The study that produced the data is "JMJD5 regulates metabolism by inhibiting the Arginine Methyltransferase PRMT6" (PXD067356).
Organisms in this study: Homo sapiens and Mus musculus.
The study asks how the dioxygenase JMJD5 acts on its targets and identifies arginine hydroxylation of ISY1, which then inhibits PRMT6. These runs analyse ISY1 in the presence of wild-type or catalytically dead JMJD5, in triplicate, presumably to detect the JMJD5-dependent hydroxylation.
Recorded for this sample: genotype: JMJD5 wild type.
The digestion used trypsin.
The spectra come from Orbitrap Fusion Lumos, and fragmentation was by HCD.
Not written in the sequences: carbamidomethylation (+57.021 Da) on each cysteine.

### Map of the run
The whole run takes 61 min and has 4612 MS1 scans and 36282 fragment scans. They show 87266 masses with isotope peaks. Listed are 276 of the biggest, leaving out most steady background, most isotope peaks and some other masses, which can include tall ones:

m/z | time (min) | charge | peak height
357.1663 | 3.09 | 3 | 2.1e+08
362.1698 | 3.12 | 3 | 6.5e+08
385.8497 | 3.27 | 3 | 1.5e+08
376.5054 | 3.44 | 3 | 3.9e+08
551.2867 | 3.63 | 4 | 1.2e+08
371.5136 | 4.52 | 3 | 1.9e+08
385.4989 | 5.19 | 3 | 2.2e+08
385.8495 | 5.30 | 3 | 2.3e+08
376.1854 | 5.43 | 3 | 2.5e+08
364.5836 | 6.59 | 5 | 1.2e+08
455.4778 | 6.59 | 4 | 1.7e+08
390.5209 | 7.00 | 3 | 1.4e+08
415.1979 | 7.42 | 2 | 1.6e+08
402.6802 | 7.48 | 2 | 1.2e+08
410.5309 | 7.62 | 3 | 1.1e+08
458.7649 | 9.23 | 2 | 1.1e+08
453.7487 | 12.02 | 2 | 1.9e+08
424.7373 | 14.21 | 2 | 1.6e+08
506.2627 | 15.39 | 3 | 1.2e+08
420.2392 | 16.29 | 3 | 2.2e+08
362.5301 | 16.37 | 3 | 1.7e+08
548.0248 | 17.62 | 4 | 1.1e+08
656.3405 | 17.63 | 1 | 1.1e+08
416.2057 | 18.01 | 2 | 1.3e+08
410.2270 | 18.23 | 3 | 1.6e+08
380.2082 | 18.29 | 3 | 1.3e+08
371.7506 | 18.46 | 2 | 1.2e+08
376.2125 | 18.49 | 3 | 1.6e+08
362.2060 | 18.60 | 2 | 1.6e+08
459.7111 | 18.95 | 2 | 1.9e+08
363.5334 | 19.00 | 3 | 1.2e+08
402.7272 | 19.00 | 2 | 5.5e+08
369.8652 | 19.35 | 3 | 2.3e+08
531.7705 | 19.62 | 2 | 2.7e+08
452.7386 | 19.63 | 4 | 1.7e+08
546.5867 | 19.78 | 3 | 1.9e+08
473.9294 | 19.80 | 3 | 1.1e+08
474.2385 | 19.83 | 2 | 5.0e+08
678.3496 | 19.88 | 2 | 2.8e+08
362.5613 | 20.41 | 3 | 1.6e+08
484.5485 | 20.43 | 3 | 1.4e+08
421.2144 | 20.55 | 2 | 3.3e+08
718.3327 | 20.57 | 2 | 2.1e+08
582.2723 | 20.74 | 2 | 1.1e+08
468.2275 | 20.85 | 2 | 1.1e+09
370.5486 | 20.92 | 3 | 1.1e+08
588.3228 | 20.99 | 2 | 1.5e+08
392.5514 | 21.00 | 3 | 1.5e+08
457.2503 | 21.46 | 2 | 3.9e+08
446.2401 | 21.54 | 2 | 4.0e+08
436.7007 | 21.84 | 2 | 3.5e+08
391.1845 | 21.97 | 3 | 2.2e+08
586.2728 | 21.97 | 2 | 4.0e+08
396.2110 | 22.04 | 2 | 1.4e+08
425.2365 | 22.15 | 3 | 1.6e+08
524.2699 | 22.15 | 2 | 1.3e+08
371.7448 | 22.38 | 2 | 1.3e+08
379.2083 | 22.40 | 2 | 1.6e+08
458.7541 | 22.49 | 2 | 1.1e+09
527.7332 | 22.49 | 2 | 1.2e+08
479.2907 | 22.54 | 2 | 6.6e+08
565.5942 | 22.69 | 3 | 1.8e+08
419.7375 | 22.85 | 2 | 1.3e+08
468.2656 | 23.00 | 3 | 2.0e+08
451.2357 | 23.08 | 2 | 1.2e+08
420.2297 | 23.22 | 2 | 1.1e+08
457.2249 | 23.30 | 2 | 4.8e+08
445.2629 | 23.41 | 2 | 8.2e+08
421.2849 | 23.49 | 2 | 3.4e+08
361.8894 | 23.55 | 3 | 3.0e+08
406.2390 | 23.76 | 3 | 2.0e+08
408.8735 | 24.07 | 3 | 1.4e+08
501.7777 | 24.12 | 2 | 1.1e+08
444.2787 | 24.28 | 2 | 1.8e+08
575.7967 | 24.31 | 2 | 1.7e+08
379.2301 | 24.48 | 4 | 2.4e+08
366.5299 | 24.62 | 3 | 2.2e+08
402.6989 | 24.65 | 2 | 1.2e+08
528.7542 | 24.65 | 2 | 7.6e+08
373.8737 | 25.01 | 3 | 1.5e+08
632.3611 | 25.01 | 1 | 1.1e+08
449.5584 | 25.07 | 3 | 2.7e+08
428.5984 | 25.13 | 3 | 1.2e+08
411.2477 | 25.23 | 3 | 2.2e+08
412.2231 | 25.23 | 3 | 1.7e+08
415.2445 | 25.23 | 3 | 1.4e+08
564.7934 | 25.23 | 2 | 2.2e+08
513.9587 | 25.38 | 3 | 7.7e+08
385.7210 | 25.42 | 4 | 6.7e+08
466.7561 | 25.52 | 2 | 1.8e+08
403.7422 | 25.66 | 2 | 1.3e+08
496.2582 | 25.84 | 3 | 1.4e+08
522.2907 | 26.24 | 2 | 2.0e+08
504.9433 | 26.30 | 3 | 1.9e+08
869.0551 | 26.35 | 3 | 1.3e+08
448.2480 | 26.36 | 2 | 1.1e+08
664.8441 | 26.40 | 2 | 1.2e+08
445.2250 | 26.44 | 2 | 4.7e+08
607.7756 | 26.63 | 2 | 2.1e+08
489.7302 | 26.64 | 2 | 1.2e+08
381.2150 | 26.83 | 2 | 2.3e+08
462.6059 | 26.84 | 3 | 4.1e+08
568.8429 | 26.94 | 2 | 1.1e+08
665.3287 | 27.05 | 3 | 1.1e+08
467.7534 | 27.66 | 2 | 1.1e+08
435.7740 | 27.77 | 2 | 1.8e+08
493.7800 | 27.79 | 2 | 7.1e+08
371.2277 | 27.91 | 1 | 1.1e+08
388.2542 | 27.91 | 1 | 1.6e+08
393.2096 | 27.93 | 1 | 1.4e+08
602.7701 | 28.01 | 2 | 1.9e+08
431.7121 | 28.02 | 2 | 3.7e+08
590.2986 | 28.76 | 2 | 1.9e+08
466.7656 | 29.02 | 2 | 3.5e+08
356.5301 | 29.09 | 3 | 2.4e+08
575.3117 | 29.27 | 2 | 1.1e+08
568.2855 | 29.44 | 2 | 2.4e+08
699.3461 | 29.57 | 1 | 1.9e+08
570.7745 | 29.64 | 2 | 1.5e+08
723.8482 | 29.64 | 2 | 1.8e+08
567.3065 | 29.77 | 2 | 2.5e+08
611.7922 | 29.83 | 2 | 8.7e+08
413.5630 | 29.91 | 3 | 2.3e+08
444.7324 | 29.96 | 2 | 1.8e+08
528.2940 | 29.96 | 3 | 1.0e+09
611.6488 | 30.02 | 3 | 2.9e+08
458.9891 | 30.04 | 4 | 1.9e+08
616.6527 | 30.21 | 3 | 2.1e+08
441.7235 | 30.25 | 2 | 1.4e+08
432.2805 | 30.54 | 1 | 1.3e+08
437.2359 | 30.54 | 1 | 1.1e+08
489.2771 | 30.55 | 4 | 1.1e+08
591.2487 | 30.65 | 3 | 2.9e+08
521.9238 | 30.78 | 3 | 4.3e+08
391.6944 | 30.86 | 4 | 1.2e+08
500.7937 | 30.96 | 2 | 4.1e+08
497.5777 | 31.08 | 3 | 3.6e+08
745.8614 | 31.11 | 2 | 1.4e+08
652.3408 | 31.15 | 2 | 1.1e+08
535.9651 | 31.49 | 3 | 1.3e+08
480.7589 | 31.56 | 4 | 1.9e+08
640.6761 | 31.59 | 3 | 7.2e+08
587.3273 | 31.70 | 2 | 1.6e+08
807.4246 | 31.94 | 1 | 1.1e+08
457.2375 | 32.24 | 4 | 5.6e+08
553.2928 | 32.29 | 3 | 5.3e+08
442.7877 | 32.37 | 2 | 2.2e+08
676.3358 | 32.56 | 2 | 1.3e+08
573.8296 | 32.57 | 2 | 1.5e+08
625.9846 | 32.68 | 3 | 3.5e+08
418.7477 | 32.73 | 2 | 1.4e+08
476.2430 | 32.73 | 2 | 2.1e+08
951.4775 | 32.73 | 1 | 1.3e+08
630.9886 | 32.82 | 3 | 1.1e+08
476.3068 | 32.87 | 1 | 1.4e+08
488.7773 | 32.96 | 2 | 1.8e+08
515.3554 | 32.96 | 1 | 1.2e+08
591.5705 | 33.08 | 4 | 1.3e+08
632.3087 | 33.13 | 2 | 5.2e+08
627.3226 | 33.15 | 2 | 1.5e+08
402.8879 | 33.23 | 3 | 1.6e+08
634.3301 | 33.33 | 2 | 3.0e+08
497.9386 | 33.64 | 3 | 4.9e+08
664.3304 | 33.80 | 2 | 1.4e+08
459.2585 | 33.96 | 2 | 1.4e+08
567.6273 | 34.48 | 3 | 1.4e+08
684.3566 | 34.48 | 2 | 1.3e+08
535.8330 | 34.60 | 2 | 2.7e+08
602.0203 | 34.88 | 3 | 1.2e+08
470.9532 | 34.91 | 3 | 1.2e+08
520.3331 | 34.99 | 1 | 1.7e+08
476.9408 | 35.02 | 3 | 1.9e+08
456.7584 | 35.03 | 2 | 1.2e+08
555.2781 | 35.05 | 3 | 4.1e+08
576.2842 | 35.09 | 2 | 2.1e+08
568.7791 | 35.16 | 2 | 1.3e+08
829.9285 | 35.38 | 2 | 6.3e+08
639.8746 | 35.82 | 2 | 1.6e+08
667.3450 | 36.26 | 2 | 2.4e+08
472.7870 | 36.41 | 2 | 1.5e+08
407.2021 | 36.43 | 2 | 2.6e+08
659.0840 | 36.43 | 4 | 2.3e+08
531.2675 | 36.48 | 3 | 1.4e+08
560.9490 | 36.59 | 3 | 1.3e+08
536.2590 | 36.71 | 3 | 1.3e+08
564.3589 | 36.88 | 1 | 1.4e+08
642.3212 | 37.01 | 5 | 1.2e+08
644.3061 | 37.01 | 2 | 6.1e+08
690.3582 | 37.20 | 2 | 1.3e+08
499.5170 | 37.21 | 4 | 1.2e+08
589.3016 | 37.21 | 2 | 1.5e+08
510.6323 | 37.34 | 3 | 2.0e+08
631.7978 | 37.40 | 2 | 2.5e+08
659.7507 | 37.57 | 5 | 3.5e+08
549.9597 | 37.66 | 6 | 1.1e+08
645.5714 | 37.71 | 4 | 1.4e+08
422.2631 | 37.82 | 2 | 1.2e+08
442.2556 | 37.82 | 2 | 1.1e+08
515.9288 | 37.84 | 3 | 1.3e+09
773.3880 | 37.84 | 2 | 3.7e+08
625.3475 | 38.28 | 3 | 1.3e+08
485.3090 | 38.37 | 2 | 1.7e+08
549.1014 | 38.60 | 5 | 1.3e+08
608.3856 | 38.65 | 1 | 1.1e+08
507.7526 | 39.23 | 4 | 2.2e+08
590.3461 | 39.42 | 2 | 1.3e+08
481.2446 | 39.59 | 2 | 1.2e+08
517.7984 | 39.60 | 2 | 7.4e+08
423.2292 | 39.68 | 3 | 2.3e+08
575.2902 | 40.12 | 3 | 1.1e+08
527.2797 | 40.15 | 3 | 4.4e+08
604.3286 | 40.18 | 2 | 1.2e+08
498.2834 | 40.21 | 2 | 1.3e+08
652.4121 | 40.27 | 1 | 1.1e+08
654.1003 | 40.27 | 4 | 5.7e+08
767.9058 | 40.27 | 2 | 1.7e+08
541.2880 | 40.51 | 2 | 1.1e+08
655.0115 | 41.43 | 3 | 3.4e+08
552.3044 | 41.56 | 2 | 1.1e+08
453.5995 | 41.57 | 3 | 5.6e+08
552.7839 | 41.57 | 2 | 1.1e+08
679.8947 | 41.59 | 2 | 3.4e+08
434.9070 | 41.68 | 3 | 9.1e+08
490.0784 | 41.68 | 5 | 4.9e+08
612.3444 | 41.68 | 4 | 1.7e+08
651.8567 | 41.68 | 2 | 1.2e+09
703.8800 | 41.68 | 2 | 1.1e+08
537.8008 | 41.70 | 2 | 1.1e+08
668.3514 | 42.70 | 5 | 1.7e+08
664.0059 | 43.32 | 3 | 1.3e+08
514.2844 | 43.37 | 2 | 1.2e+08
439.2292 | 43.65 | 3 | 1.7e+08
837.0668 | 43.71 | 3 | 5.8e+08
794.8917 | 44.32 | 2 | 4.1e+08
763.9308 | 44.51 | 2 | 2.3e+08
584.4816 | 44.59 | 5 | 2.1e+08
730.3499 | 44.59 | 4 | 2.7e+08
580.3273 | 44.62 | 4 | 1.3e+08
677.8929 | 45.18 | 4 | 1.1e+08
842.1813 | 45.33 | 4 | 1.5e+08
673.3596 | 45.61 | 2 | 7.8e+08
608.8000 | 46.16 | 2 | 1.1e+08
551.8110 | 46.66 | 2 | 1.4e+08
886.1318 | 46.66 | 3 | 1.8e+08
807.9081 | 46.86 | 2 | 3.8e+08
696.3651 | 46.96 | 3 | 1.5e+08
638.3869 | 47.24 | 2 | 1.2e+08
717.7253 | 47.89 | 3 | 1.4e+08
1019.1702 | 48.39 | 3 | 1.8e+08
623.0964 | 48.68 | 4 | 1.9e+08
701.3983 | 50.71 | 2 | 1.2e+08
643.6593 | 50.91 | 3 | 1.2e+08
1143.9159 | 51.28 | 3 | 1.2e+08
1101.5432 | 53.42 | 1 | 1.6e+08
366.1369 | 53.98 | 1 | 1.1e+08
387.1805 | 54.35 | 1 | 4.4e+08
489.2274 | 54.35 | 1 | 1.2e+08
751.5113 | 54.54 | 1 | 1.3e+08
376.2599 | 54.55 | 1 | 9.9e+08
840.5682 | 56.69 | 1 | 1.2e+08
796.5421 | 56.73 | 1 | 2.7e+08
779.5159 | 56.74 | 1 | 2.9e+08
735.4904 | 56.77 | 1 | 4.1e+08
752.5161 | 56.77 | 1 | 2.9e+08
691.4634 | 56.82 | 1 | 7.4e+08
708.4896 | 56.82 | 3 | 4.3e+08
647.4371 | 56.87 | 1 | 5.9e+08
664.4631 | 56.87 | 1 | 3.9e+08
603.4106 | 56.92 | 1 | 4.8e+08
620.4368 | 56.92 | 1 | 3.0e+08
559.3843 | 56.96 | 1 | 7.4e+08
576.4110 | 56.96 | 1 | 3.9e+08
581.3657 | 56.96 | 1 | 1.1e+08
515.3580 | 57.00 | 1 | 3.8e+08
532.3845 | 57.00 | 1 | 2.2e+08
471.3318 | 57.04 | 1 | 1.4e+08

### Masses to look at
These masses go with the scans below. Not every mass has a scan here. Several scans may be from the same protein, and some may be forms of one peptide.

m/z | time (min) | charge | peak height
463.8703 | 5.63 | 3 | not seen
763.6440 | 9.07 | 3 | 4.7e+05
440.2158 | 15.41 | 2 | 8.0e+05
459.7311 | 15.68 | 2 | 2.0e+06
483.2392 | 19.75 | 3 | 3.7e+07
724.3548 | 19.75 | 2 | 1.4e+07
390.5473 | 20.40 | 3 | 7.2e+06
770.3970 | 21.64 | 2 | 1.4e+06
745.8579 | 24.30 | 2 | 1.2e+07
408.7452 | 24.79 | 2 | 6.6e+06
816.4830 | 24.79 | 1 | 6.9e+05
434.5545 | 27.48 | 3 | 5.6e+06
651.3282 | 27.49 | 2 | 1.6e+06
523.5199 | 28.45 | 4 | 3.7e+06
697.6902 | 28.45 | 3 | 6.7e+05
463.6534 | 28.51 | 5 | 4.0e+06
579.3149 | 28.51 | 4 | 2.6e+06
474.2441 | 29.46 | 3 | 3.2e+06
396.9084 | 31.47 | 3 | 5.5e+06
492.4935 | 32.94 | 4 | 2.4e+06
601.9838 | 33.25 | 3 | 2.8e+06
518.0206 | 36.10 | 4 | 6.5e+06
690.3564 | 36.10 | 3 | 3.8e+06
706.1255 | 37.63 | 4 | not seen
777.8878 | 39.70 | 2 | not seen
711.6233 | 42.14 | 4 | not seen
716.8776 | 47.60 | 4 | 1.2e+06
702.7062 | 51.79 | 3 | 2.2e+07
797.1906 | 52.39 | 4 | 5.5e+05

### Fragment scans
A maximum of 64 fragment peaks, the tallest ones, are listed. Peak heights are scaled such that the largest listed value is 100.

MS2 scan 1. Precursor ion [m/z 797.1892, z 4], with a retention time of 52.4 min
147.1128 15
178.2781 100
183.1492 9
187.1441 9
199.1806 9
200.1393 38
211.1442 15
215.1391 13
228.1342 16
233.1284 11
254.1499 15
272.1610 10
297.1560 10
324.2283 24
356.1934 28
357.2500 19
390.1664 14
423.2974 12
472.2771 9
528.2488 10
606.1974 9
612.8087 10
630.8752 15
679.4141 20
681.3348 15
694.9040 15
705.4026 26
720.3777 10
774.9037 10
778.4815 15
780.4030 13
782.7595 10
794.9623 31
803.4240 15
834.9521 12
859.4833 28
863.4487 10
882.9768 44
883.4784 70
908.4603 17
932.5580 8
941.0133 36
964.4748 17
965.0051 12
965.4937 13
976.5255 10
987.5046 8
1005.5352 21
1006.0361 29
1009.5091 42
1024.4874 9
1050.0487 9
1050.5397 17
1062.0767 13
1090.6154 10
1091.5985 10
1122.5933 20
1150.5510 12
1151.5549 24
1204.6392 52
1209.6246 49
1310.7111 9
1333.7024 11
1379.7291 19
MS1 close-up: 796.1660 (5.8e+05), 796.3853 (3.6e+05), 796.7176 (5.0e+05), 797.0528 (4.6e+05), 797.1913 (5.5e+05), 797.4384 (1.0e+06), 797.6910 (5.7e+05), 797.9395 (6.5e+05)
Peptide: NIQPIIVPGMLEYESLQGISGLKPTGFRK
Conf.: 85%
Alternative assignments: NLQPIIVPGMLEYESLQGISGLKPTGFRK (confidence 10%)
Assignments (top candidate):
- 1204.6392: y22^2
- 200.1393: a2
- 941.0133: y17^2
- 794.9623: y15^2
- 1006.0361: y18^2 13C
- 356.1934: b3
- 859.4833: y16^2
- 705.4026: y6
- 324.2283: PII internal
- 1005.5352: y18^2
- 679.4141: b6
- 228.1342: b2
- 803.4240: y22^3
- 630.8752: y12^2
- 254.1499: VPG internal
- 694.9040: y13^2
- 147.1128: y1
- 778.4815: b7
- 1062.0767: y19^2
- 423.2974: PIIV internal
- 528.2488: PGMLE internal
- 1310.7111: y24^2
- 932.5580: b9
Another precursor seems to contribute: ITGLSLTQVSNWFK, 2+, precursor 797.43. Ions: b2 215.1391, b3 272.1610, b5 472.2771, y5 681.3348, y6 780.4030, y7 908.4603, y8 1009.5091, y9 1122.5933, y10 1209.6246, y12 1379.7291

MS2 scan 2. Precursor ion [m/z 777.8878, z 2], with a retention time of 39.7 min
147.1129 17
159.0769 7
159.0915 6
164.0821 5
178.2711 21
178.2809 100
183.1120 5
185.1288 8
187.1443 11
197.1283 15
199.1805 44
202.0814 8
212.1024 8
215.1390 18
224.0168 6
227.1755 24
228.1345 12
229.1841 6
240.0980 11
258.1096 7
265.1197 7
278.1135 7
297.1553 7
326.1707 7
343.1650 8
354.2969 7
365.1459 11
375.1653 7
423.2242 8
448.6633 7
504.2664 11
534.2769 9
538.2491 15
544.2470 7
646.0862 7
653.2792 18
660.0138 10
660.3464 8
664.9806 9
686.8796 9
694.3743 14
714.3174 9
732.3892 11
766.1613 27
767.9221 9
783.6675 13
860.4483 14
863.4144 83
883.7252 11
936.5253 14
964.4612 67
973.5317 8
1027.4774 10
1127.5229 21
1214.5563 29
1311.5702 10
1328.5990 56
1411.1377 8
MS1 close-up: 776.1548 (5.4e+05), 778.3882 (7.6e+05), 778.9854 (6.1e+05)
Peptide: ILNSYTPIDDFEK
Conf.: 99%
Assignments:
- 863.4144: y7
- 964.4612: y8
- 1328.5990: y11
- 199.1805: a2
- 1214.5563: y10
- 227.1755: b2
- 1127.5229: y9
- 653.2792: y5
- 147.1129: y1
- 538.2491: y4
- 228.1345: LN internal
- 365.1459: NSY internal
- 1311.5702: y11-NH3
- 202.0814: NS internal
- 423.2242: y3
- 265.1197: YT internal
- 326.1707: PID internal

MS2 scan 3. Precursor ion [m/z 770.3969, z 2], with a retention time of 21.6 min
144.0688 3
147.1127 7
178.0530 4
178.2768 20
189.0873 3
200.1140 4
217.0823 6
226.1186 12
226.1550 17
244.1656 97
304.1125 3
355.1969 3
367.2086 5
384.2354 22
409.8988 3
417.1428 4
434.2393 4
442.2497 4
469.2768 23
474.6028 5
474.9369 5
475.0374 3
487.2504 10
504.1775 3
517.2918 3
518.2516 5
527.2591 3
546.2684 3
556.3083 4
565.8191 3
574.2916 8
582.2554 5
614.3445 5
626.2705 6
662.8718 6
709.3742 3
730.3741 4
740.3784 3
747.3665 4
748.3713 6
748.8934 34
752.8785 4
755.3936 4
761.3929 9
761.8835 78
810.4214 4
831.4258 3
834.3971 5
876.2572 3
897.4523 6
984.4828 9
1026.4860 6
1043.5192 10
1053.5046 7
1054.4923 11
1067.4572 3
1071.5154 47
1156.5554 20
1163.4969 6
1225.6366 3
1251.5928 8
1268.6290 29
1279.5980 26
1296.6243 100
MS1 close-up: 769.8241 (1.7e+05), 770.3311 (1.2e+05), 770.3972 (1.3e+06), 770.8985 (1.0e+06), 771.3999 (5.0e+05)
Peptide: [+43.0058]-RALPNNTSSSPQPK
Conf.: 85%
Alternative assignments: none of these (confidence 15%)
Assignments:
- 1296.6243: b12
- 244.1656: y2
- 761.8835: precursor-NH3^2
- 1071.5154: b10
- 1268.6290: a12
- 1279.5980: b12-NH3
- 469.2768: y4
- 384.2354: b3
- 1156.5554: y11
- 226.1550: y2-H2O
- 226.1186: PQ internal
- 1054.4923: b10-NH3
- 1043.5192: a10
- 984.4828: b9
- 761.3929: precursor-H2O^2
- 147.1127: y1
- 1053.5046: b10-H2O
- 897.4523: b8
- 367.2086: b3-NH3
- 810.4214: b7
- 200.1140: b1
- 556.3083: y5
- 730.3741: y7
- 355.1969: y3-NH3
- 189.0873: TS internal
- 709.3742: b6
- 527.2591: b10-H2O^2
- 831.4258: y8

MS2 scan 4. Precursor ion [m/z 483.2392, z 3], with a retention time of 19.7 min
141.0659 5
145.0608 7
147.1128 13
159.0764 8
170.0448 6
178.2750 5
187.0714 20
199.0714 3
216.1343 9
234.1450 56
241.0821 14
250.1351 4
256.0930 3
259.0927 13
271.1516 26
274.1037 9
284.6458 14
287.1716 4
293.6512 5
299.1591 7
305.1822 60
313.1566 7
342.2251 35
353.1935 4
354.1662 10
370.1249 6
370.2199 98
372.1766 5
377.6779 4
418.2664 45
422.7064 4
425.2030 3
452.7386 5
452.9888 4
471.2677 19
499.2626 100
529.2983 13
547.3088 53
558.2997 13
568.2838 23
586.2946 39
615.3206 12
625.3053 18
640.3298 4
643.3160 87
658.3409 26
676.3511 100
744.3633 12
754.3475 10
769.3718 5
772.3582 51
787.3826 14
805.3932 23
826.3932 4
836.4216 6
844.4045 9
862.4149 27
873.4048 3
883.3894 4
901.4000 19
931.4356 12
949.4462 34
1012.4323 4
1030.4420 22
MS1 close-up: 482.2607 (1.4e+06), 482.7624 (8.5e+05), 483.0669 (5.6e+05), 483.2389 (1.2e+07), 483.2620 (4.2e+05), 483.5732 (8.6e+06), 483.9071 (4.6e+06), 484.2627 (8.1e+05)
Peptide: RNVESGEEELASK
Conf.: 99%
Assignments:
- 499.2626: b4
- 676.3511: y6
- 370.2199: b3
- 643.3160: b6
- 305.1822: y3
- 234.1450: y2
- 547.3088: y5
- 772.3582: b7
- 418.2664: y4
- 586.2946: b5
- 342.2251: a3
- 949.4462: y9
- 862.4149: y8
- 658.3409: y6-H2O
- 271.1516: b2
- 805.3932: y7
- 568.2838: b5-H2O
- 1030.4420: b9
- 187.0714: GE internal
- 901.4000: b8
- 471.2677: a4
- 625.3053: b6-H2O
- 787.3826: y7-H2O
- 241.0821: EE-H2O internal
- 284.6458: b5-H2O^2
- 529.2983: y5-H2O
- 147.1128: y1
- 259.0927: EE internal
- 558.2997: a5
- 615.3206: a6
- 744.3633: a7
- 931.4356: y9-H2O
- 354.1662: EEL-H2O internal
- 754.3475: b7-H2O
- 274.1037: ESG internal
- 844.4045: y8-H2O
- 216.1343: y2-H2O
- 159.0764: AS internal
- 313.1566: b6-H2O^2
- 145.0608: SG internal
- 372.1766: EEL internal
- 141.0659: AS-H2O internal
- 293.6512: b5^2
- 1012.4323: b9-H2O
- 422.7064: y8-H2O^2
- 377.6779: b7-H2O^2
- 883.3894: b8-H2O
- 287.1716: y3-H2O
- 250.1351: b4^2
- 353.1935: b3-NH3
- 256.0930: ESG-H2O internal
- 873.4048: a8

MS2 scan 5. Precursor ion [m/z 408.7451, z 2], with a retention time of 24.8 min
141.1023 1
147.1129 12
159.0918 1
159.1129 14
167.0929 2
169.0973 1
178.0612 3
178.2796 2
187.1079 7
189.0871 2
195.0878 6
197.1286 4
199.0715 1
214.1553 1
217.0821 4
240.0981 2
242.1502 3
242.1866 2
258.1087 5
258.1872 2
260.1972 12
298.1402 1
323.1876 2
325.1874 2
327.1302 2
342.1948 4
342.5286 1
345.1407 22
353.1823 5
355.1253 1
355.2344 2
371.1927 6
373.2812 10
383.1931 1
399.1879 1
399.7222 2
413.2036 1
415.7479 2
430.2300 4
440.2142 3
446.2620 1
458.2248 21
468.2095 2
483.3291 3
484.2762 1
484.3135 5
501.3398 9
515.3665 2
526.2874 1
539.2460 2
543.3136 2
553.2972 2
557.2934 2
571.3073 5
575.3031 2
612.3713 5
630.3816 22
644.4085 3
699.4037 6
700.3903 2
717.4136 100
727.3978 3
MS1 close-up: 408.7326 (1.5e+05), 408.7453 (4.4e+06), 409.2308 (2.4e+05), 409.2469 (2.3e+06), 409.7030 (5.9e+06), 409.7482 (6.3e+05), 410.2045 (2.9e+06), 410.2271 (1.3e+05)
Peptide: VSEQLLK
Conf.: 99%
Assignments:
- 717.4136: y6
- 630.3816: y5
- 345.1407: SEQ internal
- 458.2248: SEQL internal
- 159.1129: a2
- 260.1972: y2
- 147.1129: y1
- 373.2812: y3
- 501.3398: y4
- 187.1079: b2
- 371.1927: EQL internal
- 699.4037: y6-H2O
- 612.3713: y5-H2O
- 353.1823: EQL-H2O internal
- 258.1087: EQ internal
- 484.3135: y4-NH3
- 217.0821: SE internal
- 242.1502: QL internal
- 483.3291: y4-H2O
- 240.0981: EQ-H2O internal
- 355.2344: QLL internal
- 327.1302: SEQ-H2O internal
- 557.2934: b5
- 242.1866: y2-H2O
- 700.3903: y6-NH3
- 189.0871: SE-CO internal
- 199.0715: SE-H2O internal
- 214.1553: QL-CO internal
- 484.2762: EQLL internal
- 169.0973: b2-H2O
- 298.1402: b3-H2O

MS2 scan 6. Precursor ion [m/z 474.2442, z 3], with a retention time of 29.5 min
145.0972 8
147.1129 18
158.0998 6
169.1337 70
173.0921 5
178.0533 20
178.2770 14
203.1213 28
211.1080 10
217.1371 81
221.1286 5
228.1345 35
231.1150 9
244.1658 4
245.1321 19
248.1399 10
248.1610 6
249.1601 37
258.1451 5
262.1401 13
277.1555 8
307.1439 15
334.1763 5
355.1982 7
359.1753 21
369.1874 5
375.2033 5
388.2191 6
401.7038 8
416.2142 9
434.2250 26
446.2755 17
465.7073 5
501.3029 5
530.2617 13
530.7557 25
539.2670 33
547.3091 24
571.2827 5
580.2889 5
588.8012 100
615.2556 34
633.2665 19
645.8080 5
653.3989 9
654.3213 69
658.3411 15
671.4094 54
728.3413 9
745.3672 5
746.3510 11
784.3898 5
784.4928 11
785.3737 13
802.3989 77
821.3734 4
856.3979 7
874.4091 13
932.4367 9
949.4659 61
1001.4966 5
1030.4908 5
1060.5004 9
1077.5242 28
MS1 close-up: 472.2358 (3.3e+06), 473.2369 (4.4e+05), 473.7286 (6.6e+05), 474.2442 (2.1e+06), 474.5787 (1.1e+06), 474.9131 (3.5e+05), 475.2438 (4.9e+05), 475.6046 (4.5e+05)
Peptide: IMVQFPRNQCK
Conf.: 99%
Assignments:
- 588.8012: y9^2
- 217.1371: a2
- 802.3989: y6
- 654.3213: y10^2
- 949.4659: y7
- 228.1345: VQ internal
- 539.2670: y8^2
- 1077.5242: y8
- 203.1213: MV-CO internal
- 530.7557: y8-NH3^2
- 359.1753: MVQ internal
- 245.1321: b2
- 147.1129: y1
- 307.1439: y2
- 785.3737: y6-NH3
- 231.1150: MV internal
- 932.4367: y7-NH3
- 1060.5004: y8-NH3
- 401.7038: y6^2
- 580.2889: y9-NH3^2
- 375.2033: VQF internal
- 645.8080: y10-NH3^2

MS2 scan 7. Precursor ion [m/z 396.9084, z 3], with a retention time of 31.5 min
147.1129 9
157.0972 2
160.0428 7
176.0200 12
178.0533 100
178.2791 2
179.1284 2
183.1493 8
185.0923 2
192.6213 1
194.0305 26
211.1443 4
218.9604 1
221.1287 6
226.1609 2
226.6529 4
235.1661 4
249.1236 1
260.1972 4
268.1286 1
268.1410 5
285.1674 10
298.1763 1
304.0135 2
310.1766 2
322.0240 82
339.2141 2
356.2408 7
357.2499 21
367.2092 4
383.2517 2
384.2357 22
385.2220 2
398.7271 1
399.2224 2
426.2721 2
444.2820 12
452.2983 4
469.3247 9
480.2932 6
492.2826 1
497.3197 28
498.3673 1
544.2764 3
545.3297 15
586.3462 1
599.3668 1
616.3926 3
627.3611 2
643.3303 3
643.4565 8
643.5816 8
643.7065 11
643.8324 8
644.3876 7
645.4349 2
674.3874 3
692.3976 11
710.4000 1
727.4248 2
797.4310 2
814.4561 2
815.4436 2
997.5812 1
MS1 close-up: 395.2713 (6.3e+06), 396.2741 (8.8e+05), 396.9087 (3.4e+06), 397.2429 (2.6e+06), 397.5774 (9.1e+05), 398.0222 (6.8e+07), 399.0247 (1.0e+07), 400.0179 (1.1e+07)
Peptide: QRVIFTSPIK
Conf.: 99%
Assignments:
- 497.3197: b4
- 384.2357: b3
- 357.2499: y3
- 545.3297: y5
- 444.2820: y4
- 692.3976: y6
- 285.1674: b2
- 469.3247: a4
- 147.1129: y1
- 644.3876: b5
- 356.2408: a3
- 480.2932: b4-NH3
- 268.1410: b2-NH3
- 367.2092: b3-NH3
- 260.1972: y2
- 616.3926: a5
- 674.3874: y6-H2O
- 727.4248: b6-H2O
- 627.3611: b5-NH3
- 399.2224: TSPI internal
- 814.4561: b7-H2O
- 815.4436: b7-NH3
- 426.2721: y4-H2O
- 179.1284: y3^2
- 192.6213: b3^2
- 298.1763: SPI internal

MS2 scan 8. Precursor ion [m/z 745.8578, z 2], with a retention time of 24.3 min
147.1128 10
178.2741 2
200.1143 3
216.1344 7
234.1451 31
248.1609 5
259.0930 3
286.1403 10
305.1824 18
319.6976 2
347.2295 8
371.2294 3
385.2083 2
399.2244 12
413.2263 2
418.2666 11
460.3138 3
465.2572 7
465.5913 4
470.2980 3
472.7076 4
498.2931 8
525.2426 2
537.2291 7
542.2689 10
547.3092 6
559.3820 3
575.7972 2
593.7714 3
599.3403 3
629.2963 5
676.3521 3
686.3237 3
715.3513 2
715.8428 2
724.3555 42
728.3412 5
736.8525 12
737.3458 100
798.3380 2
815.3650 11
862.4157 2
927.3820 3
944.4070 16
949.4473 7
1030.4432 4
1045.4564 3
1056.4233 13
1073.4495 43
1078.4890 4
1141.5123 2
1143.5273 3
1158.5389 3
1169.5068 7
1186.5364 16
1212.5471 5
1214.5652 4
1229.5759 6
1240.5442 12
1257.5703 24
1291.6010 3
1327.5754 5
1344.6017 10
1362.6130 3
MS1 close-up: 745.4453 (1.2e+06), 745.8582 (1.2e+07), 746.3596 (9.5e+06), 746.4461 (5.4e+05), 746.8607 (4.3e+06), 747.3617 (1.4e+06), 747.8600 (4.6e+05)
Compared with scan 4, the neutral mass is about 43.01 Da heavier. The peaks in common include scan 4's y1, y2, y3, y4, y5, y6, y8 and y9. Shifted by that mass: scan 4's b3 to 413.2263, b4 to 542.2689, b5 to 629.2963, b6 to 686.3237, b7 to 815.3650.
Peptide: [+43.0058]-RNVESGEEELASK
Conf.: 85%
Alternative assignments: none of these (confidence 15%)
Assignments:
- 737.3458: precursor-NH3^2
- 1073.4495: b9
- 234.1451: y2
- 1257.5703: b11
- 305.1824: y3
- 944.4070: b8
- 1186.5364: b10
- 1056.4233: b9-NH3
- 736.8525: precursor-H2O^2
- 1240.5442: b11-NH3
- 815.3650: b7
- 418.2666: y4
- 1344.6017: b12
- 147.1128: y1
- 542.2689: b4
- 1169.5068: b10-NH3
- 949.4473: y9
- 216.1344: y2-H2O
- 537.2291: b9^2
- 1229.5759: a11
- 547.3092: y5
- 629.2963: b5
- 1327.5754: b12-NH3
- 1078.4890: y10
- 472.7076: b8^2
- 927.3820: b8-NH3
- 676.3521: y6
- 593.7714: b10^2
- 200.1143: b1
- 259.0930: EE internal
- 1158.5389: a10
- 1291.6010: y12
- 1045.4564: a9
- 686.3237: b6
- 413.2263: b3
- 525.2426: b4-NH3
- 798.3380: b7-NH3
- 862.4157: y8

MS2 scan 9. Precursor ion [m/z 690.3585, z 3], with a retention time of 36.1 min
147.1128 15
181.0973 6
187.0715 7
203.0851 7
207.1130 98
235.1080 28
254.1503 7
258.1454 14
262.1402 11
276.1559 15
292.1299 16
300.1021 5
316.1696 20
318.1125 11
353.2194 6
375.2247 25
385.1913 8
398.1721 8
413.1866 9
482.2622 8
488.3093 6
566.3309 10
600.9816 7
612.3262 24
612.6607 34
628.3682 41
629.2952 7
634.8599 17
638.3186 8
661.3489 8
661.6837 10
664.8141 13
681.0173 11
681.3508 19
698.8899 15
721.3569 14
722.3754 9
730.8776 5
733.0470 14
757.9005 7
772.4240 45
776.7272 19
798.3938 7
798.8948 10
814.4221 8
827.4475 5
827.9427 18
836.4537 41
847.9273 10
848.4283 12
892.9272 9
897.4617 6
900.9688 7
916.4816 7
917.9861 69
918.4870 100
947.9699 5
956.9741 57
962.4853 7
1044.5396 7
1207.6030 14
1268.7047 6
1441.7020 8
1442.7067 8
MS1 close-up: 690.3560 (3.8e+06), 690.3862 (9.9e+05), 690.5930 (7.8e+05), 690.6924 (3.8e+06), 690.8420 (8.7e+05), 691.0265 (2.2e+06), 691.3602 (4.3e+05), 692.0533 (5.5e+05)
Peptide: SFYQFQHYRAIPGVVEK
Conf.: 99%
Assignments:
- 918.4870: y15^2 13C
- 207.1130: a2
- 917.9861: y15^2
- 772.4240: y13^2
- 836.4537: y14^2
- 628.3682: y6
- 612.6607: y15^3 13C
- 235.1080: b2
- 375.2247: y3
- 612.3262: y15^3
- 827.9427: y14-NH3^2
- 634.8599: y11^2
- 292.1299: YQ internal
- 276.1559: y2
- 147.1128: y1
- 698.8899: y12^2
- 721.3569: b11^2
- 258.1454: y2-H2O
- 664.8141: b10^2
- 848.4283: b14^2 13C
- 661.6837: y16^3 13C
- 847.9273: b14^2
- 566.3309: y10^2
- 798.8948: b13^2 13C
- 1442.7067: b11 13C
- 1441.7020: b11
- 482.2622: PGVVE internal
- 661.3489: y16^3
- 398.1721: b3
- 798.3938: b13^2
- 629.2952: b9^2
- 254.1503: PGV internal
- 897.4617: b15^2
- 353.2194: PGVV internal
- 1268.7047: y11
- 827.4475: y14-H2O^2

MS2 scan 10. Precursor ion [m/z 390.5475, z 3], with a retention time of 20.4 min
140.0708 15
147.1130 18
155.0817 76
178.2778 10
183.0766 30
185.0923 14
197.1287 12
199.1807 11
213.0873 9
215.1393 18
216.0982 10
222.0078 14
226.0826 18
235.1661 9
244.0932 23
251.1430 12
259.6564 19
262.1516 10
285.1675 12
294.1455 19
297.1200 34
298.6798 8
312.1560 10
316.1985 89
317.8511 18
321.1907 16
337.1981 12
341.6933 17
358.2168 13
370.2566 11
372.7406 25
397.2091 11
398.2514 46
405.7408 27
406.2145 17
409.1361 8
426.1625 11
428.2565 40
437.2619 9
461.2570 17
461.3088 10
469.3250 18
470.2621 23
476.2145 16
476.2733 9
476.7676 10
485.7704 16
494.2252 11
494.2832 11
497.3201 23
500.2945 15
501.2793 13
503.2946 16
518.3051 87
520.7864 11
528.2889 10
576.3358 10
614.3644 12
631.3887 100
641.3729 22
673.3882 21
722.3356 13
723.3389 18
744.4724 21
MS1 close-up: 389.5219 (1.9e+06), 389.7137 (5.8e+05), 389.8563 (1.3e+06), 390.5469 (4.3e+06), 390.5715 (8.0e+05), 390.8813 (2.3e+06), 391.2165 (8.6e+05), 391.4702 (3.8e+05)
Peptide: unknown

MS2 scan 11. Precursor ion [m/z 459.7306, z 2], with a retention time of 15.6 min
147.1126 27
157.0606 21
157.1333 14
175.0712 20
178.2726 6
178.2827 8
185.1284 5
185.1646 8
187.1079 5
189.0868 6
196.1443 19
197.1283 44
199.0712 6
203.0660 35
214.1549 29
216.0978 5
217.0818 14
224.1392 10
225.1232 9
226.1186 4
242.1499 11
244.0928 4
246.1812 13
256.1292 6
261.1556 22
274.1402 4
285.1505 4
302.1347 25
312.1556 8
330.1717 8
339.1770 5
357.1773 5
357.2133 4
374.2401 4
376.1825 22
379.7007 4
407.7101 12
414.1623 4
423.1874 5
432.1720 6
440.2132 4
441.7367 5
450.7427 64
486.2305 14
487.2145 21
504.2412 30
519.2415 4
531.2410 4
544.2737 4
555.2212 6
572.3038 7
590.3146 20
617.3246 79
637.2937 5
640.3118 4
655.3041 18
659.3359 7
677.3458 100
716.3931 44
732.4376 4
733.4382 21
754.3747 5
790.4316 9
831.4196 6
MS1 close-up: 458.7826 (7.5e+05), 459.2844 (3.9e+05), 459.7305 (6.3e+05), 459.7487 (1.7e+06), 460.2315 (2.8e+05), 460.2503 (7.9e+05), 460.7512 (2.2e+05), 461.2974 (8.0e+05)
Peptide: SDVLQDNK
Conf.: 99%
Assignments:
- 617.3246: y5
- 716.3931: y6
- 203.0660: b2
- 504.2412: y4
- 147.1126: y1
- 302.1347: b3
- 261.1556: y2
- 376.1825: y3
- 487.2145: y4-NH3
- 175.0712: a2
- 486.2305: y4-H2O
- 831.4196: y7
- 357.1773: LQD internal
- 274.1402: a3

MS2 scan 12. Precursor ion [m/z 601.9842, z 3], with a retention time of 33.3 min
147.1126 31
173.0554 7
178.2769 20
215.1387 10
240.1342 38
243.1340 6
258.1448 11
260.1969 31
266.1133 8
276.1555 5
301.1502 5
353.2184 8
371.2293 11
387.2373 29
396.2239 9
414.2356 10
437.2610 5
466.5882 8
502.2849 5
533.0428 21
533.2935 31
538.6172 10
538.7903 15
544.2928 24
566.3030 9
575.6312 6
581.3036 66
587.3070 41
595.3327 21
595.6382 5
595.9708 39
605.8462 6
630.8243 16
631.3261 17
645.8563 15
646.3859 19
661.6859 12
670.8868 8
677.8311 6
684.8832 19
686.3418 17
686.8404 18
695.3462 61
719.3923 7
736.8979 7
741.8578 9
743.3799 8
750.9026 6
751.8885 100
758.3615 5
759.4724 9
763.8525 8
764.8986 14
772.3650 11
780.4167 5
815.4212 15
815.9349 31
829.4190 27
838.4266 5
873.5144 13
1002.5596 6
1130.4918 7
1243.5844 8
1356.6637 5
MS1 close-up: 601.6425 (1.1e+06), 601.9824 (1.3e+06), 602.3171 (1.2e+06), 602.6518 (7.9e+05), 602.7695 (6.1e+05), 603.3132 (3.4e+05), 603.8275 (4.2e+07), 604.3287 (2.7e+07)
Peptide: [+42.0106]-SGVRAVRISIESACEK
Conf.: 90%
Assignments:
- 147.1126: y1
- 829.4190: b15^2
- 684.8832: b13^2
- 764.8986: b14^2
- 258.1448: a3
- 605.8462: b11^2
- 750.9026: y13-H2O^2
- 276.1555: y2

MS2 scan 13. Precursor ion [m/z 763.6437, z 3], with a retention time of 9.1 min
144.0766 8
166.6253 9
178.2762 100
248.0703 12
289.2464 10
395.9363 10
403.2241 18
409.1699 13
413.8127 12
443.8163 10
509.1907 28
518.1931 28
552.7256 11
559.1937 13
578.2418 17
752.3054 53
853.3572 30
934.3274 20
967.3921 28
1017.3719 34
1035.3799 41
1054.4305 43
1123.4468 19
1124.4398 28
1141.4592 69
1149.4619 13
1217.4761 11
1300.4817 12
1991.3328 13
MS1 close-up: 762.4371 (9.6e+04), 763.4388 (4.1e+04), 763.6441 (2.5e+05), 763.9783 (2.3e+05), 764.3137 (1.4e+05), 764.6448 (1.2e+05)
Peptide: SCSSHSSSNTLSSNTSSNSDDK
Conf.: 90%
Assignments:
- 1141.4592: y11
- 752.3054: y7
- 1054.4305: y10
- 1035.3799: b10
- 1017.3719: b10-H2O
- 853.3572: y8
- 509.1907: b10-H2O^2
- 967.3921: y9
- 1124.4398: y11-NH3
- 518.1931: b10^2
- 934.3274: b9
- 1123.4468: y11-H2O
- 578.2418: y5
- 559.1937: b5
- 248.0703: b2
- 1217.4761: b12-H2O

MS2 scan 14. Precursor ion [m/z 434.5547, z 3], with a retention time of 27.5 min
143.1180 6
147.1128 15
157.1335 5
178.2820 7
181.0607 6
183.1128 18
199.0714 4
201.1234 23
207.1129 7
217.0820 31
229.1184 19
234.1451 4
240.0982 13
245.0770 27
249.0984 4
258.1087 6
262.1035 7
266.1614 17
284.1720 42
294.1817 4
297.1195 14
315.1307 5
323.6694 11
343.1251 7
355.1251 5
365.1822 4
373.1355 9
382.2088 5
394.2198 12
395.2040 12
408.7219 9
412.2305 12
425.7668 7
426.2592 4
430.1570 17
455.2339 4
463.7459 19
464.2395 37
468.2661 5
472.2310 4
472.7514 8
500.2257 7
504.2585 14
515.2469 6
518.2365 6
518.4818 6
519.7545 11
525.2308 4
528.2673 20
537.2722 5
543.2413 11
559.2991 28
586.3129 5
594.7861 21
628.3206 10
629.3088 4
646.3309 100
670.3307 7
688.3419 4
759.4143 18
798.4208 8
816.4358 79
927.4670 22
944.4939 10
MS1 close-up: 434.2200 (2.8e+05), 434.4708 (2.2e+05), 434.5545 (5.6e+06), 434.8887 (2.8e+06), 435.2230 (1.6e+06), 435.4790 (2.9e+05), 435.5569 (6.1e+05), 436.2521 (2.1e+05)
Peptide: LDEQGLSFQHK
Conf.: 99%
Assignments:
- 646.3309: y5
- 816.4358: y7
- 284.1720: y2
- 464.2395: y8-NH3^2
- 217.0820: DE-CO internal
- 559.2991: y4
- 245.0770: DE internal
- 201.1234: a2
- 927.4670: y8-NH3
- 594.7861: y10^2
- 528.2673: y9-H2O^2
- 463.7459: y8-H2O^2
- 229.1184: b2
- 759.4143: y6
- 266.1614: y2-H2O
- 430.1570: DEQG internal
- 147.1128: y1
- 297.1195: EQG-H2O internal
- 240.0982: EQ-H2O internal
- 412.2305: y3
- 394.2198: y3-H2O
- 395.2040: y3-NH3
- 543.2413: b5
- 323.6694: y5^2
- 944.4939: y8
- 628.3206: y5-H2O
- 373.1355: DEQ internal
- 408.7219: y7^2
- 798.4208: y7-H2O
- 472.7514: y8^2
- 500.2257: SFQH internal
- 258.1087: EQ internal
- 515.2469: a5
- 537.2722: y9^2
- 315.1307: EQG internal
- 355.1251: DEQ-H2O internal
- 629.3088: y5-NH3
- 525.2308: b5-H2O

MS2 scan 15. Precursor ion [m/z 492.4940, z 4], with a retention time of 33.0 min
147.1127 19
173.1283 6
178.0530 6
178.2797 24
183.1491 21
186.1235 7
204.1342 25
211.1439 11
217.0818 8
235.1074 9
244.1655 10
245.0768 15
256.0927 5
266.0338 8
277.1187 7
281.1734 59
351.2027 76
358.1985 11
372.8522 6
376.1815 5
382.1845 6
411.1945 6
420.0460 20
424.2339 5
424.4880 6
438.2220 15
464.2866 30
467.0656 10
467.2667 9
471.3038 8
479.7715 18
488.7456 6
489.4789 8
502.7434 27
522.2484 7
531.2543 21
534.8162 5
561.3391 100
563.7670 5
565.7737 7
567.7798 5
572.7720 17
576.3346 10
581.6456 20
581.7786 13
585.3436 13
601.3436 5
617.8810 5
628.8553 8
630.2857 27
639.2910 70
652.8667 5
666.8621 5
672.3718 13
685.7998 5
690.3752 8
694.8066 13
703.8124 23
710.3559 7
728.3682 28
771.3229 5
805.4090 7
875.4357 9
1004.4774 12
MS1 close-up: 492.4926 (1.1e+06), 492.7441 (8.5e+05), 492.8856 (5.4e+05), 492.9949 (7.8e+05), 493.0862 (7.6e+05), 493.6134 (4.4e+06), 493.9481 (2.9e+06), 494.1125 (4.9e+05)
Peptide: NKRDVDFEGTDEPIFGK
Conf.: 99%
Assignments:
- 561.3391: y5
- 351.2027: y3
- 639.2910: b11^2
- 281.1734: y5^2
- 464.2866: y4
- 728.3682: b6
- 502.7434: b8^2
- 630.2857: b11-H2O^2
- 204.1342: y2
- 703.8124: b12^2
- 183.1491: PI-CO internal
- 531.2543: b9^2
- 147.1127: y1
- 572.7720: b10-H2O^2
- 438.2220: b7^2
- 245.0768: DE internal
- 694.8066: b12-H2O^2
- 581.7786: b10^2
- 672.3718: y6-H2O
- 1004.4774: b8
- 211.1439: PI internal
- 875.4357: b7
- 217.0818: TD internal
- 690.3752: y6
- 522.2484: b9-H2O^2
- 805.4090: y7
- 710.3559: b6-H2O
- 277.1187: FE internal
- 186.1235: y2-H2O

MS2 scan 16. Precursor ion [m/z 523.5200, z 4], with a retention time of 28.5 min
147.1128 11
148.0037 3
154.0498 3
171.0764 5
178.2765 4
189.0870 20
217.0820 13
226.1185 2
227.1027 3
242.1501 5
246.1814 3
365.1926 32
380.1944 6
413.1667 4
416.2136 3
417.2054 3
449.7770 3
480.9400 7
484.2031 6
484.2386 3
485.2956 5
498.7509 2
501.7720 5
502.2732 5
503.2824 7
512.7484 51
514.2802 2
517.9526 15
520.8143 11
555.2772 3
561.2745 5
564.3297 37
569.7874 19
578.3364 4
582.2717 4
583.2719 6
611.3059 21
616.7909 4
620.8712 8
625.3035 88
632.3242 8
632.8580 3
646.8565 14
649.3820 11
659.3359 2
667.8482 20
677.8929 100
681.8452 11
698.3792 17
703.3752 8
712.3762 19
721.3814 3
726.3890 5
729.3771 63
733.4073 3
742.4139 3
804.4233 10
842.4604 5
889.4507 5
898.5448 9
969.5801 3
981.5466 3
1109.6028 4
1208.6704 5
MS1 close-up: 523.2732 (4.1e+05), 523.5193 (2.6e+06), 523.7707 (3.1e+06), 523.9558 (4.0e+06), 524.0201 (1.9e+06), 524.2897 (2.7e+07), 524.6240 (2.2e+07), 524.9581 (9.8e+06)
Peptide: RRWHEMAGPQLPEGEAVK
Conf.: 99%
Assignments:
- 625.3035: b10^2
- 729.3771: y7
- 512.7484: b8^2
- 365.1926: y7^2
- 681.8452: b11^2
- 147.1128: y1
- 632.3242: y6
- 503.2824: y5
- 583.2719: PEGEAV internal
- 484.2031: PEGEA internal
- 561.2745: b9^2
- 842.4604: y8
- 616.7909: b10-NH3^2
- 413.1667: PEGE internal
- 417.2054: b10^3
- 246.1814: y2
- 484.2386: b7^2
- 226.1185: AGP internal

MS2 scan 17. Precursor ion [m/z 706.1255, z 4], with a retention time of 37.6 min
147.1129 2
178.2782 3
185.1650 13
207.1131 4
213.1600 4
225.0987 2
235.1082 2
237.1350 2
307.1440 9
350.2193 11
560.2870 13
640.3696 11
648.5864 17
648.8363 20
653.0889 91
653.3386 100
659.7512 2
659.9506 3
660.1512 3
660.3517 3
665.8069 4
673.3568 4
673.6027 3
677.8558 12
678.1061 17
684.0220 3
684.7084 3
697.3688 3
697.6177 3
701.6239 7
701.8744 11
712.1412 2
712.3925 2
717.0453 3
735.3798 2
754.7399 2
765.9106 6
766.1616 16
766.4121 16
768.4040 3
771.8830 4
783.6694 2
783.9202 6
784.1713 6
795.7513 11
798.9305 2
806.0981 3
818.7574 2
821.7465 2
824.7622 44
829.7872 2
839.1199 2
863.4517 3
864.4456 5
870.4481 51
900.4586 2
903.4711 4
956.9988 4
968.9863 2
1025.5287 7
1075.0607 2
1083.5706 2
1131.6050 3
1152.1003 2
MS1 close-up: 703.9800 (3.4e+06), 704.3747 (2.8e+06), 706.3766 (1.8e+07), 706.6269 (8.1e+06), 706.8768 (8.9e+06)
Peptide: IVHSSMTRAIETTDIISRHLPGVCK
Conf.: 99%
Assignments:
- 653.3386: y23^4 13C
- 653.0889: y23^4
- 870.4481: y23^3
- 824.7622: y22^3
- 678.1061: y24^4 13C
- 185.1650: a2
- 560.2870: y5
- 677.8558: y24^4
- 795.7513: y21^3
- 350.2193: b3
- 701.8744: precursor-NH3^4
- 640.3696: y11^2
- 307.1440: y2
- 701.6239: precursor-H2O^4
- 903.4711: y24^3
- 213.1600: b2
- 771.8830: b14^2
- 717.0453: b19^3
- 863.4517: y15^2
- 806.0981: b22^3
- 1131.6050: b20^2
- 754.7399: b20^3
- 1075.0607: b19^2
- 839.1199: b23^3
- 147.1129: y1
- 798.9305: y14^2

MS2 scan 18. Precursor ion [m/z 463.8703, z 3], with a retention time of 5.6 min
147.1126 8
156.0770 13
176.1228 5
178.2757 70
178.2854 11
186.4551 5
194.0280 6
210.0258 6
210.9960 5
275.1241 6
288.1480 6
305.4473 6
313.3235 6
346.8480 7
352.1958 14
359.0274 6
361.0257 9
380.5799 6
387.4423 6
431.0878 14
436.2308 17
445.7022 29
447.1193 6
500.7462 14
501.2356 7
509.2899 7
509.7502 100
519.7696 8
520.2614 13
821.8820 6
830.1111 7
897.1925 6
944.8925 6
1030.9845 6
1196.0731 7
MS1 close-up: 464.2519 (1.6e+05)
Peptide: not identified

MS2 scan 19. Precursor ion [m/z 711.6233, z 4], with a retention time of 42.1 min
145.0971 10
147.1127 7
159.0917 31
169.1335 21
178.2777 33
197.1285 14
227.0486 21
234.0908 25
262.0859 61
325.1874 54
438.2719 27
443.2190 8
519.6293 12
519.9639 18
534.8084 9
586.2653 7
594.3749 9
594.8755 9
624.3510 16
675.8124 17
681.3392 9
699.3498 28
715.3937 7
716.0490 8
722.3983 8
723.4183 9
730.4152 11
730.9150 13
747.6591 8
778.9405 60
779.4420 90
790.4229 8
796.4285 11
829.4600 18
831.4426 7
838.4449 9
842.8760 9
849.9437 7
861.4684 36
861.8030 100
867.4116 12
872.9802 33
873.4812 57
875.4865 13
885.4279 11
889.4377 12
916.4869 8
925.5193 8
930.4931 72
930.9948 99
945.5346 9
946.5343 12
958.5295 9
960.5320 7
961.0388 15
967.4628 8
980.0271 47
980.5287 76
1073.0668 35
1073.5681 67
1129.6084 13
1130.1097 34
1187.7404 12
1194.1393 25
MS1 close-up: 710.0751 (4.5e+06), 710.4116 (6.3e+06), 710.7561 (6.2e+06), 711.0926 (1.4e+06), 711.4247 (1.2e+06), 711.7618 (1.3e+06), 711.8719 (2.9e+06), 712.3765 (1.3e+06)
Peptide: TCPVQLWVDSTPPPGTRVRAMAIYK
Conf.: 90%
Assignments:
- 861.8030: y23^3 13C
- 930.9948: y17^2 13C
- 779.4420: y14^2 13C
- 980.5287: y18^2 13C
- 930.4931: y17^2
- 1073.5681: y19^2 13C
- 262.0859: b2
- 778.9405: y14^2
- 873.4812: y16^2 13C
- 325.1874: PVQ internal
- 980.0271: y18^2
- 861.4684: y23^3
- 1073.0668: y19^2
- 1130.1097: y20^2 13C
- 872.9802: y16^2
- 159.0917: Imm-W
- 699.3498: b6
- 438.2719: PVQL internal
- 234.0908: a2
- 519.9639: y14^3 13C
- 829.4600: y15^2
- 624.3510: y11-H2O^2
- 1129.6084: y20^2
- 730.9150: y13^2 13C
- 867.4116: b7-H2O
- 519.6293: y14^3
- 885.4279: b7
- 730.4152: y13^2
- 723.4183: PVQLWV internal
- 681.3392: b6-H2O
- 967.4628: b8-NH3
- 147.1127: y1
- 586.2653: b5

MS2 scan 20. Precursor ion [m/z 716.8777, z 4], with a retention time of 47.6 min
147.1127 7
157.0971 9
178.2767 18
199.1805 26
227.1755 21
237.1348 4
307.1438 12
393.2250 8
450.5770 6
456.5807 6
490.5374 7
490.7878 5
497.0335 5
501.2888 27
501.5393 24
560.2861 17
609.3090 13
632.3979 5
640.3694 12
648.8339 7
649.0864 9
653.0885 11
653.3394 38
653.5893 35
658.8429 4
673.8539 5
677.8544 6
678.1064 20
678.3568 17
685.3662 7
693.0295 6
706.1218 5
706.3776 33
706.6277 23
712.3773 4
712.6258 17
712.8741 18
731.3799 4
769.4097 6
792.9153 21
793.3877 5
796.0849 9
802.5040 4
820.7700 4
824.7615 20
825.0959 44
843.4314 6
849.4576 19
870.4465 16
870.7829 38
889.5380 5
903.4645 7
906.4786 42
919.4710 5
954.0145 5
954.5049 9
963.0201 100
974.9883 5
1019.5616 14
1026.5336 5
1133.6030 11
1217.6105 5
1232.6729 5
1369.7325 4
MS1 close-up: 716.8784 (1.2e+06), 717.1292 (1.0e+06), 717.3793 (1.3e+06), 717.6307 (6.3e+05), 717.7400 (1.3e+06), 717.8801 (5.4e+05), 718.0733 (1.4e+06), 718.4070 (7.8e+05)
Peptide: [+43.0058]-IVHSSMTRAIETTDIISRHLPGVCK
Conf.: 35%
Alternative assignments: none of these (confidence 65%)
Assignments:
- 825.0959: y22^3 13C
- 906.4786: b16^2
- 870.7829: y23^3 13C
- 824.7615: y22^3
- 712.8741: precursor-NH3^4 13C
- 560.2861: y5
- 712.6258: precursor-NH3^4
- 870.4465: y23^3
- 307.1438: y2
- 640.3694: y11^2
- 653.0885: y23^4
- 157.0971: b1
- 393.2250: b3
- 903.4645: y24^3
- 147.1127: y1
- 677.8544: y24^4
- 793.3877: b14^2
- 712.3773: precursor-H2O^4
- 731.3799: b19^3

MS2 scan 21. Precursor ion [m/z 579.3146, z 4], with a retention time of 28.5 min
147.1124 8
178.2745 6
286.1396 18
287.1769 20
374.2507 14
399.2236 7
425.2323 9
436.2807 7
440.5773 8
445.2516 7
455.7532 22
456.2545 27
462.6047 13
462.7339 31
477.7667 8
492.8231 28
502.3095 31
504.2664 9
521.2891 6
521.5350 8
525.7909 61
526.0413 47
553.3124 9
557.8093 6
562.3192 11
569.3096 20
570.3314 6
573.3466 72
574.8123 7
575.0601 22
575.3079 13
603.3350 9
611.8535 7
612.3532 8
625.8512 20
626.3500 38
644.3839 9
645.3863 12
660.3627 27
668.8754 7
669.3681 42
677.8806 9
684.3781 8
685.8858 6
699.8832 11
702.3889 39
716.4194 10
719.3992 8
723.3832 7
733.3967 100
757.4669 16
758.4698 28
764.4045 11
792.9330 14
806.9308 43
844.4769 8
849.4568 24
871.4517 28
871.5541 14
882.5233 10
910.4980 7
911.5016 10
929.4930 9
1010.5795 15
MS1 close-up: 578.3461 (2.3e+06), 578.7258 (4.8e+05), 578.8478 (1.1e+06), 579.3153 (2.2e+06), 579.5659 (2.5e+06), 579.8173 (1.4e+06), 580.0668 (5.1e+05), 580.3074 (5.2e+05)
Peptide: VDVRPATRQNLSQFEAQARK
Conf.: 90%
Assignments:
- 733.3967: b13^2
- 573.3466: y5
- 525.7909: y18^4
- 526.0413: y18^4 13C
- 806.9308: b14^2
- 669.3681: b12^2
- 702.3889: y6
- 502.3095: y4
- 871.4517: b15^2
- 660.3627: b12-H2O^2
- 849.4568: y7
- 575.0601: precursor-NH3^4
- 625.8512: b11^2
- 569.3096: b10^2
- 287.1769: y5^2
- 374.2507: y3
- 575.3079: precursor-NH3^4 13C
- 425.2323: y7^2
- 147.1124: y1
- 684.3781: y6-H2O
- 574.8123: precursor-H2O^4
- 723.3832: b19^3

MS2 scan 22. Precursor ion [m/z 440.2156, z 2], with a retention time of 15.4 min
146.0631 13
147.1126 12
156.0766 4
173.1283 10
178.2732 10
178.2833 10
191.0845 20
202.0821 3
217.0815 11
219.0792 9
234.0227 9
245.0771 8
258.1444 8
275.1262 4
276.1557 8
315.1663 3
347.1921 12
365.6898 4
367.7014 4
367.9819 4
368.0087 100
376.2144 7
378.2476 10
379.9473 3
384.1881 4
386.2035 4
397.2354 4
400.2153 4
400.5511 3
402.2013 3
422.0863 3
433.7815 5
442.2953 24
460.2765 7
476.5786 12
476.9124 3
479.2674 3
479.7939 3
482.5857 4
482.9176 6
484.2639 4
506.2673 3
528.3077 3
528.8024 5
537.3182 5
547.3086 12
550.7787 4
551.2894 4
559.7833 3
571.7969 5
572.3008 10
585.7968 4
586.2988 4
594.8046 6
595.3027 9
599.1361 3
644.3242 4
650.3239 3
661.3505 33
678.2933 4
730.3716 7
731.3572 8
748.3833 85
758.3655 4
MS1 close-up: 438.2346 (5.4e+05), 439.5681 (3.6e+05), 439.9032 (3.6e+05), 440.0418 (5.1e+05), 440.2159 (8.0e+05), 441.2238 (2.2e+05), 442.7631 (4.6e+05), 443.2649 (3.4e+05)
Peptide: MSNSLAEK
Conf.: 99%
Assignments:
- 748.3833: y7
- 661.3505: y6
- 191.0845: a2
- 547.3086: y5
- 147.1126: y1
- 347.1921: y3
- 219.0792: b2
- 276.1557: y2
- 258.1444: y2-H2O
- 731.3572: y7-NH3
- 460.2765: y4
- 730.3716: y7-H2O
- 365.6898: y7-H2O^2
- 644.3242: y6-NH3
- 386.2035: NSLA internal
- 315.1663: NSL internal
- 402.2013: SNSL internal

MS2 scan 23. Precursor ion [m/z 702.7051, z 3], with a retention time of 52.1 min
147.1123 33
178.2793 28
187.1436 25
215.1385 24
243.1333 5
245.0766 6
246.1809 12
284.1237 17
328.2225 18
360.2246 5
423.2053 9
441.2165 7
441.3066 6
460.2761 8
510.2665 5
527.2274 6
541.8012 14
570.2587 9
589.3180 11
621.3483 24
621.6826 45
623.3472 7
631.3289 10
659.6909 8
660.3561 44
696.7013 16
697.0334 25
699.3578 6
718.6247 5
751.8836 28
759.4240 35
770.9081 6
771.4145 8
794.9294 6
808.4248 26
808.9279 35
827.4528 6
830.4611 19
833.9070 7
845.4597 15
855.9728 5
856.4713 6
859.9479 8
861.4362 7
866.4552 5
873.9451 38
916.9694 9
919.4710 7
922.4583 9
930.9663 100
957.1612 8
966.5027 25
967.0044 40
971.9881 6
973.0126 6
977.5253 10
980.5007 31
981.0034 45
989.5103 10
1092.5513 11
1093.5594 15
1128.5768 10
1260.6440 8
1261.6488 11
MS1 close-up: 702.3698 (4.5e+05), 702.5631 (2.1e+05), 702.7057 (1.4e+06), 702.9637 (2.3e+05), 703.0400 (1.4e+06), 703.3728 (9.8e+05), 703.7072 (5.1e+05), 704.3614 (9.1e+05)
Peptide: EDLARLLRDYQELMNVK
Conf.: 98%
Assignments:
- 930.9663: b15^2
- 621.6826: y15^3 13C
- 981.0034: b16^2 13C
- 873.9451: b14^2
- 808.9279: b13^2 13C
- 147.1123: y1
- 980.5007: b16^2
- 751.8836: b12^2
- 808.4248: b13^2
- 697.0334: precursor-NH3^3
- 621.3483: y15^3
- 696.7013: precursor-H2O^3
- 541.8012: b9^2
- 246.1809: y2
- 922.4583: b15-NH3^2
- 659.6909: y16^3
- 971.9881: b16-NH3^2
- 245.0766: b2
- 360.2246: y3
- 866.4552: y14-NH3^2
Another precursor seems to contribute: TILLSTTDPADFAVAEALEK, 3+, precursor 702.37. Ions: b2 215.1385, b3 328.2225, b4 441.3066, y4 460.2761, y5 589.3180, y6 660.3561, y7 759.4240, y8 830.4611, b8 845.4597, y9 977.5253, y10 1092.5513, b11 1128.5768, y12 1260.6440

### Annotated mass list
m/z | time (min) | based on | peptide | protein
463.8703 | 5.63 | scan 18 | unknown | -
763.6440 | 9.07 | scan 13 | SCSSHSSSNTLSSNTSSNSDDK | SIPA1L2
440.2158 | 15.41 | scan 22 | MSNSLAEK | TSHZ3
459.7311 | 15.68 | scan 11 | SDVLQDNK | MED17
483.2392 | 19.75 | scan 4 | RNVESGEEELASK | PGAM5
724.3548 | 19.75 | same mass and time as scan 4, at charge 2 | RNVESGEEELASK | PGAM5
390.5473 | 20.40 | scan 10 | unknown | -
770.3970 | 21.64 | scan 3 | [+43.0058]-RALPNNTSSSPQPK | TP53
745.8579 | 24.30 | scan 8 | [+43.0058]-RNVESGEEELASK | PGAM5
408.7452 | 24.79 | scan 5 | VSEQLLK | SIPA1L2
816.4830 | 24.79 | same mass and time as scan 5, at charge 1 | VSEQLLK | SIPA1L2
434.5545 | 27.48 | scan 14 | LDEQGLSFQHK | SIPA1L2
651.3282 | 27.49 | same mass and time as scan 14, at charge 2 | LDEQGLSFQHK | SIPA1L2
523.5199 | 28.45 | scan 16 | RRWHEMAGPQLPEGEAVK | MIER2
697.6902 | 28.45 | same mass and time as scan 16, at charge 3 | RRWHEMAGPQLPEGEAVK | MIER2
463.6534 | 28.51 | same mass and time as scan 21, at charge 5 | VDVRPATRQNLSQFEAQARK | CPSF7
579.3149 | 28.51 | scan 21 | VDVRPATRQNLSQFEAQARK | CPSF7
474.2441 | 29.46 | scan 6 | IMVQFPRNQCK | MED17
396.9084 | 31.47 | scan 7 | QRVIFTSPIK | MTREX
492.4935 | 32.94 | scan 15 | NKRDVDFEGTDEPIFGK | MTREX
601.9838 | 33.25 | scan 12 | [+42.0106]-SGVRAVRISIESACEK | MED17
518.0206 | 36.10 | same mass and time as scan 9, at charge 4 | SFYQFQHYRAIPGVVEK | MTREX
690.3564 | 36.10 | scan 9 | SFYQFQHYRAIPGVVEK | MTREX
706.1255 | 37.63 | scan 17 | IVHSSMTRAIETTDIISRHLPGVCK | PGAM5
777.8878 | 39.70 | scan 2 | ILNSYTPIDDFEK | MYO5C
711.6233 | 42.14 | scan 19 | TCPVQLWVDSTPPPGTRVRAMAIYK | TP53
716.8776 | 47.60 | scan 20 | [+43.0058]-IVHSSMTRAIETTDIISRHLPGVCK (only a guess) | PGAM5, if the peptide is right
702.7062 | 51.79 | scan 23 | EDLARLLRDYQELMNVK | KRT2 (or a close relative), a contaminant
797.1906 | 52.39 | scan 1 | NIQPIIVPGMLEYESLQGISGLKPTGFRK | MYO5C

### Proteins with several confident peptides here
- Scans 1 and 2: 2 peptides of Unconventional myosin-Vc (MYO5C, Q9NQX4). These scans cover residues 1507-1535 and 1669-1681 of its 1742 residues.
- Scans 3 and 19: 2 peptides of Cellular tumor antigen p53 (TP53, P04637). These scans cover residues 140-164 and 306-319 of its 393 residues.
- Scans 4, 8 and 17: 2 peptides of Serine/threonine-protein phosphatase PGAM5, mitochondrial (PGAM5, Q96HS1). These scans cover residues 76-88 and 145-169 of its 289 residues. Scan 20 may belong here too.
- Scans 5, 13 and 14: 3 peptides of Signal-induced proliferation-associated 1-like protein 2 (SIPA1L2, Q9P2F8). These scans cover residues 591-608 and 1219-1240 of its 1722 residues.
- Scans 6, 11 and 12: 3 peptides of Mediator of RNA polymerase II transcription subunit 17 (MED17, Q9NVC6). These scans cover residues 2-17, 592-602 and 607-614 of its 651 residues.
- Scans 7, 9 and 15: 3 peptides of Exosome RNA helicase MTR4 (MTREX, P42285). These scans cover residues 62-78, 183-192 and 588-604 of its 1042 residues.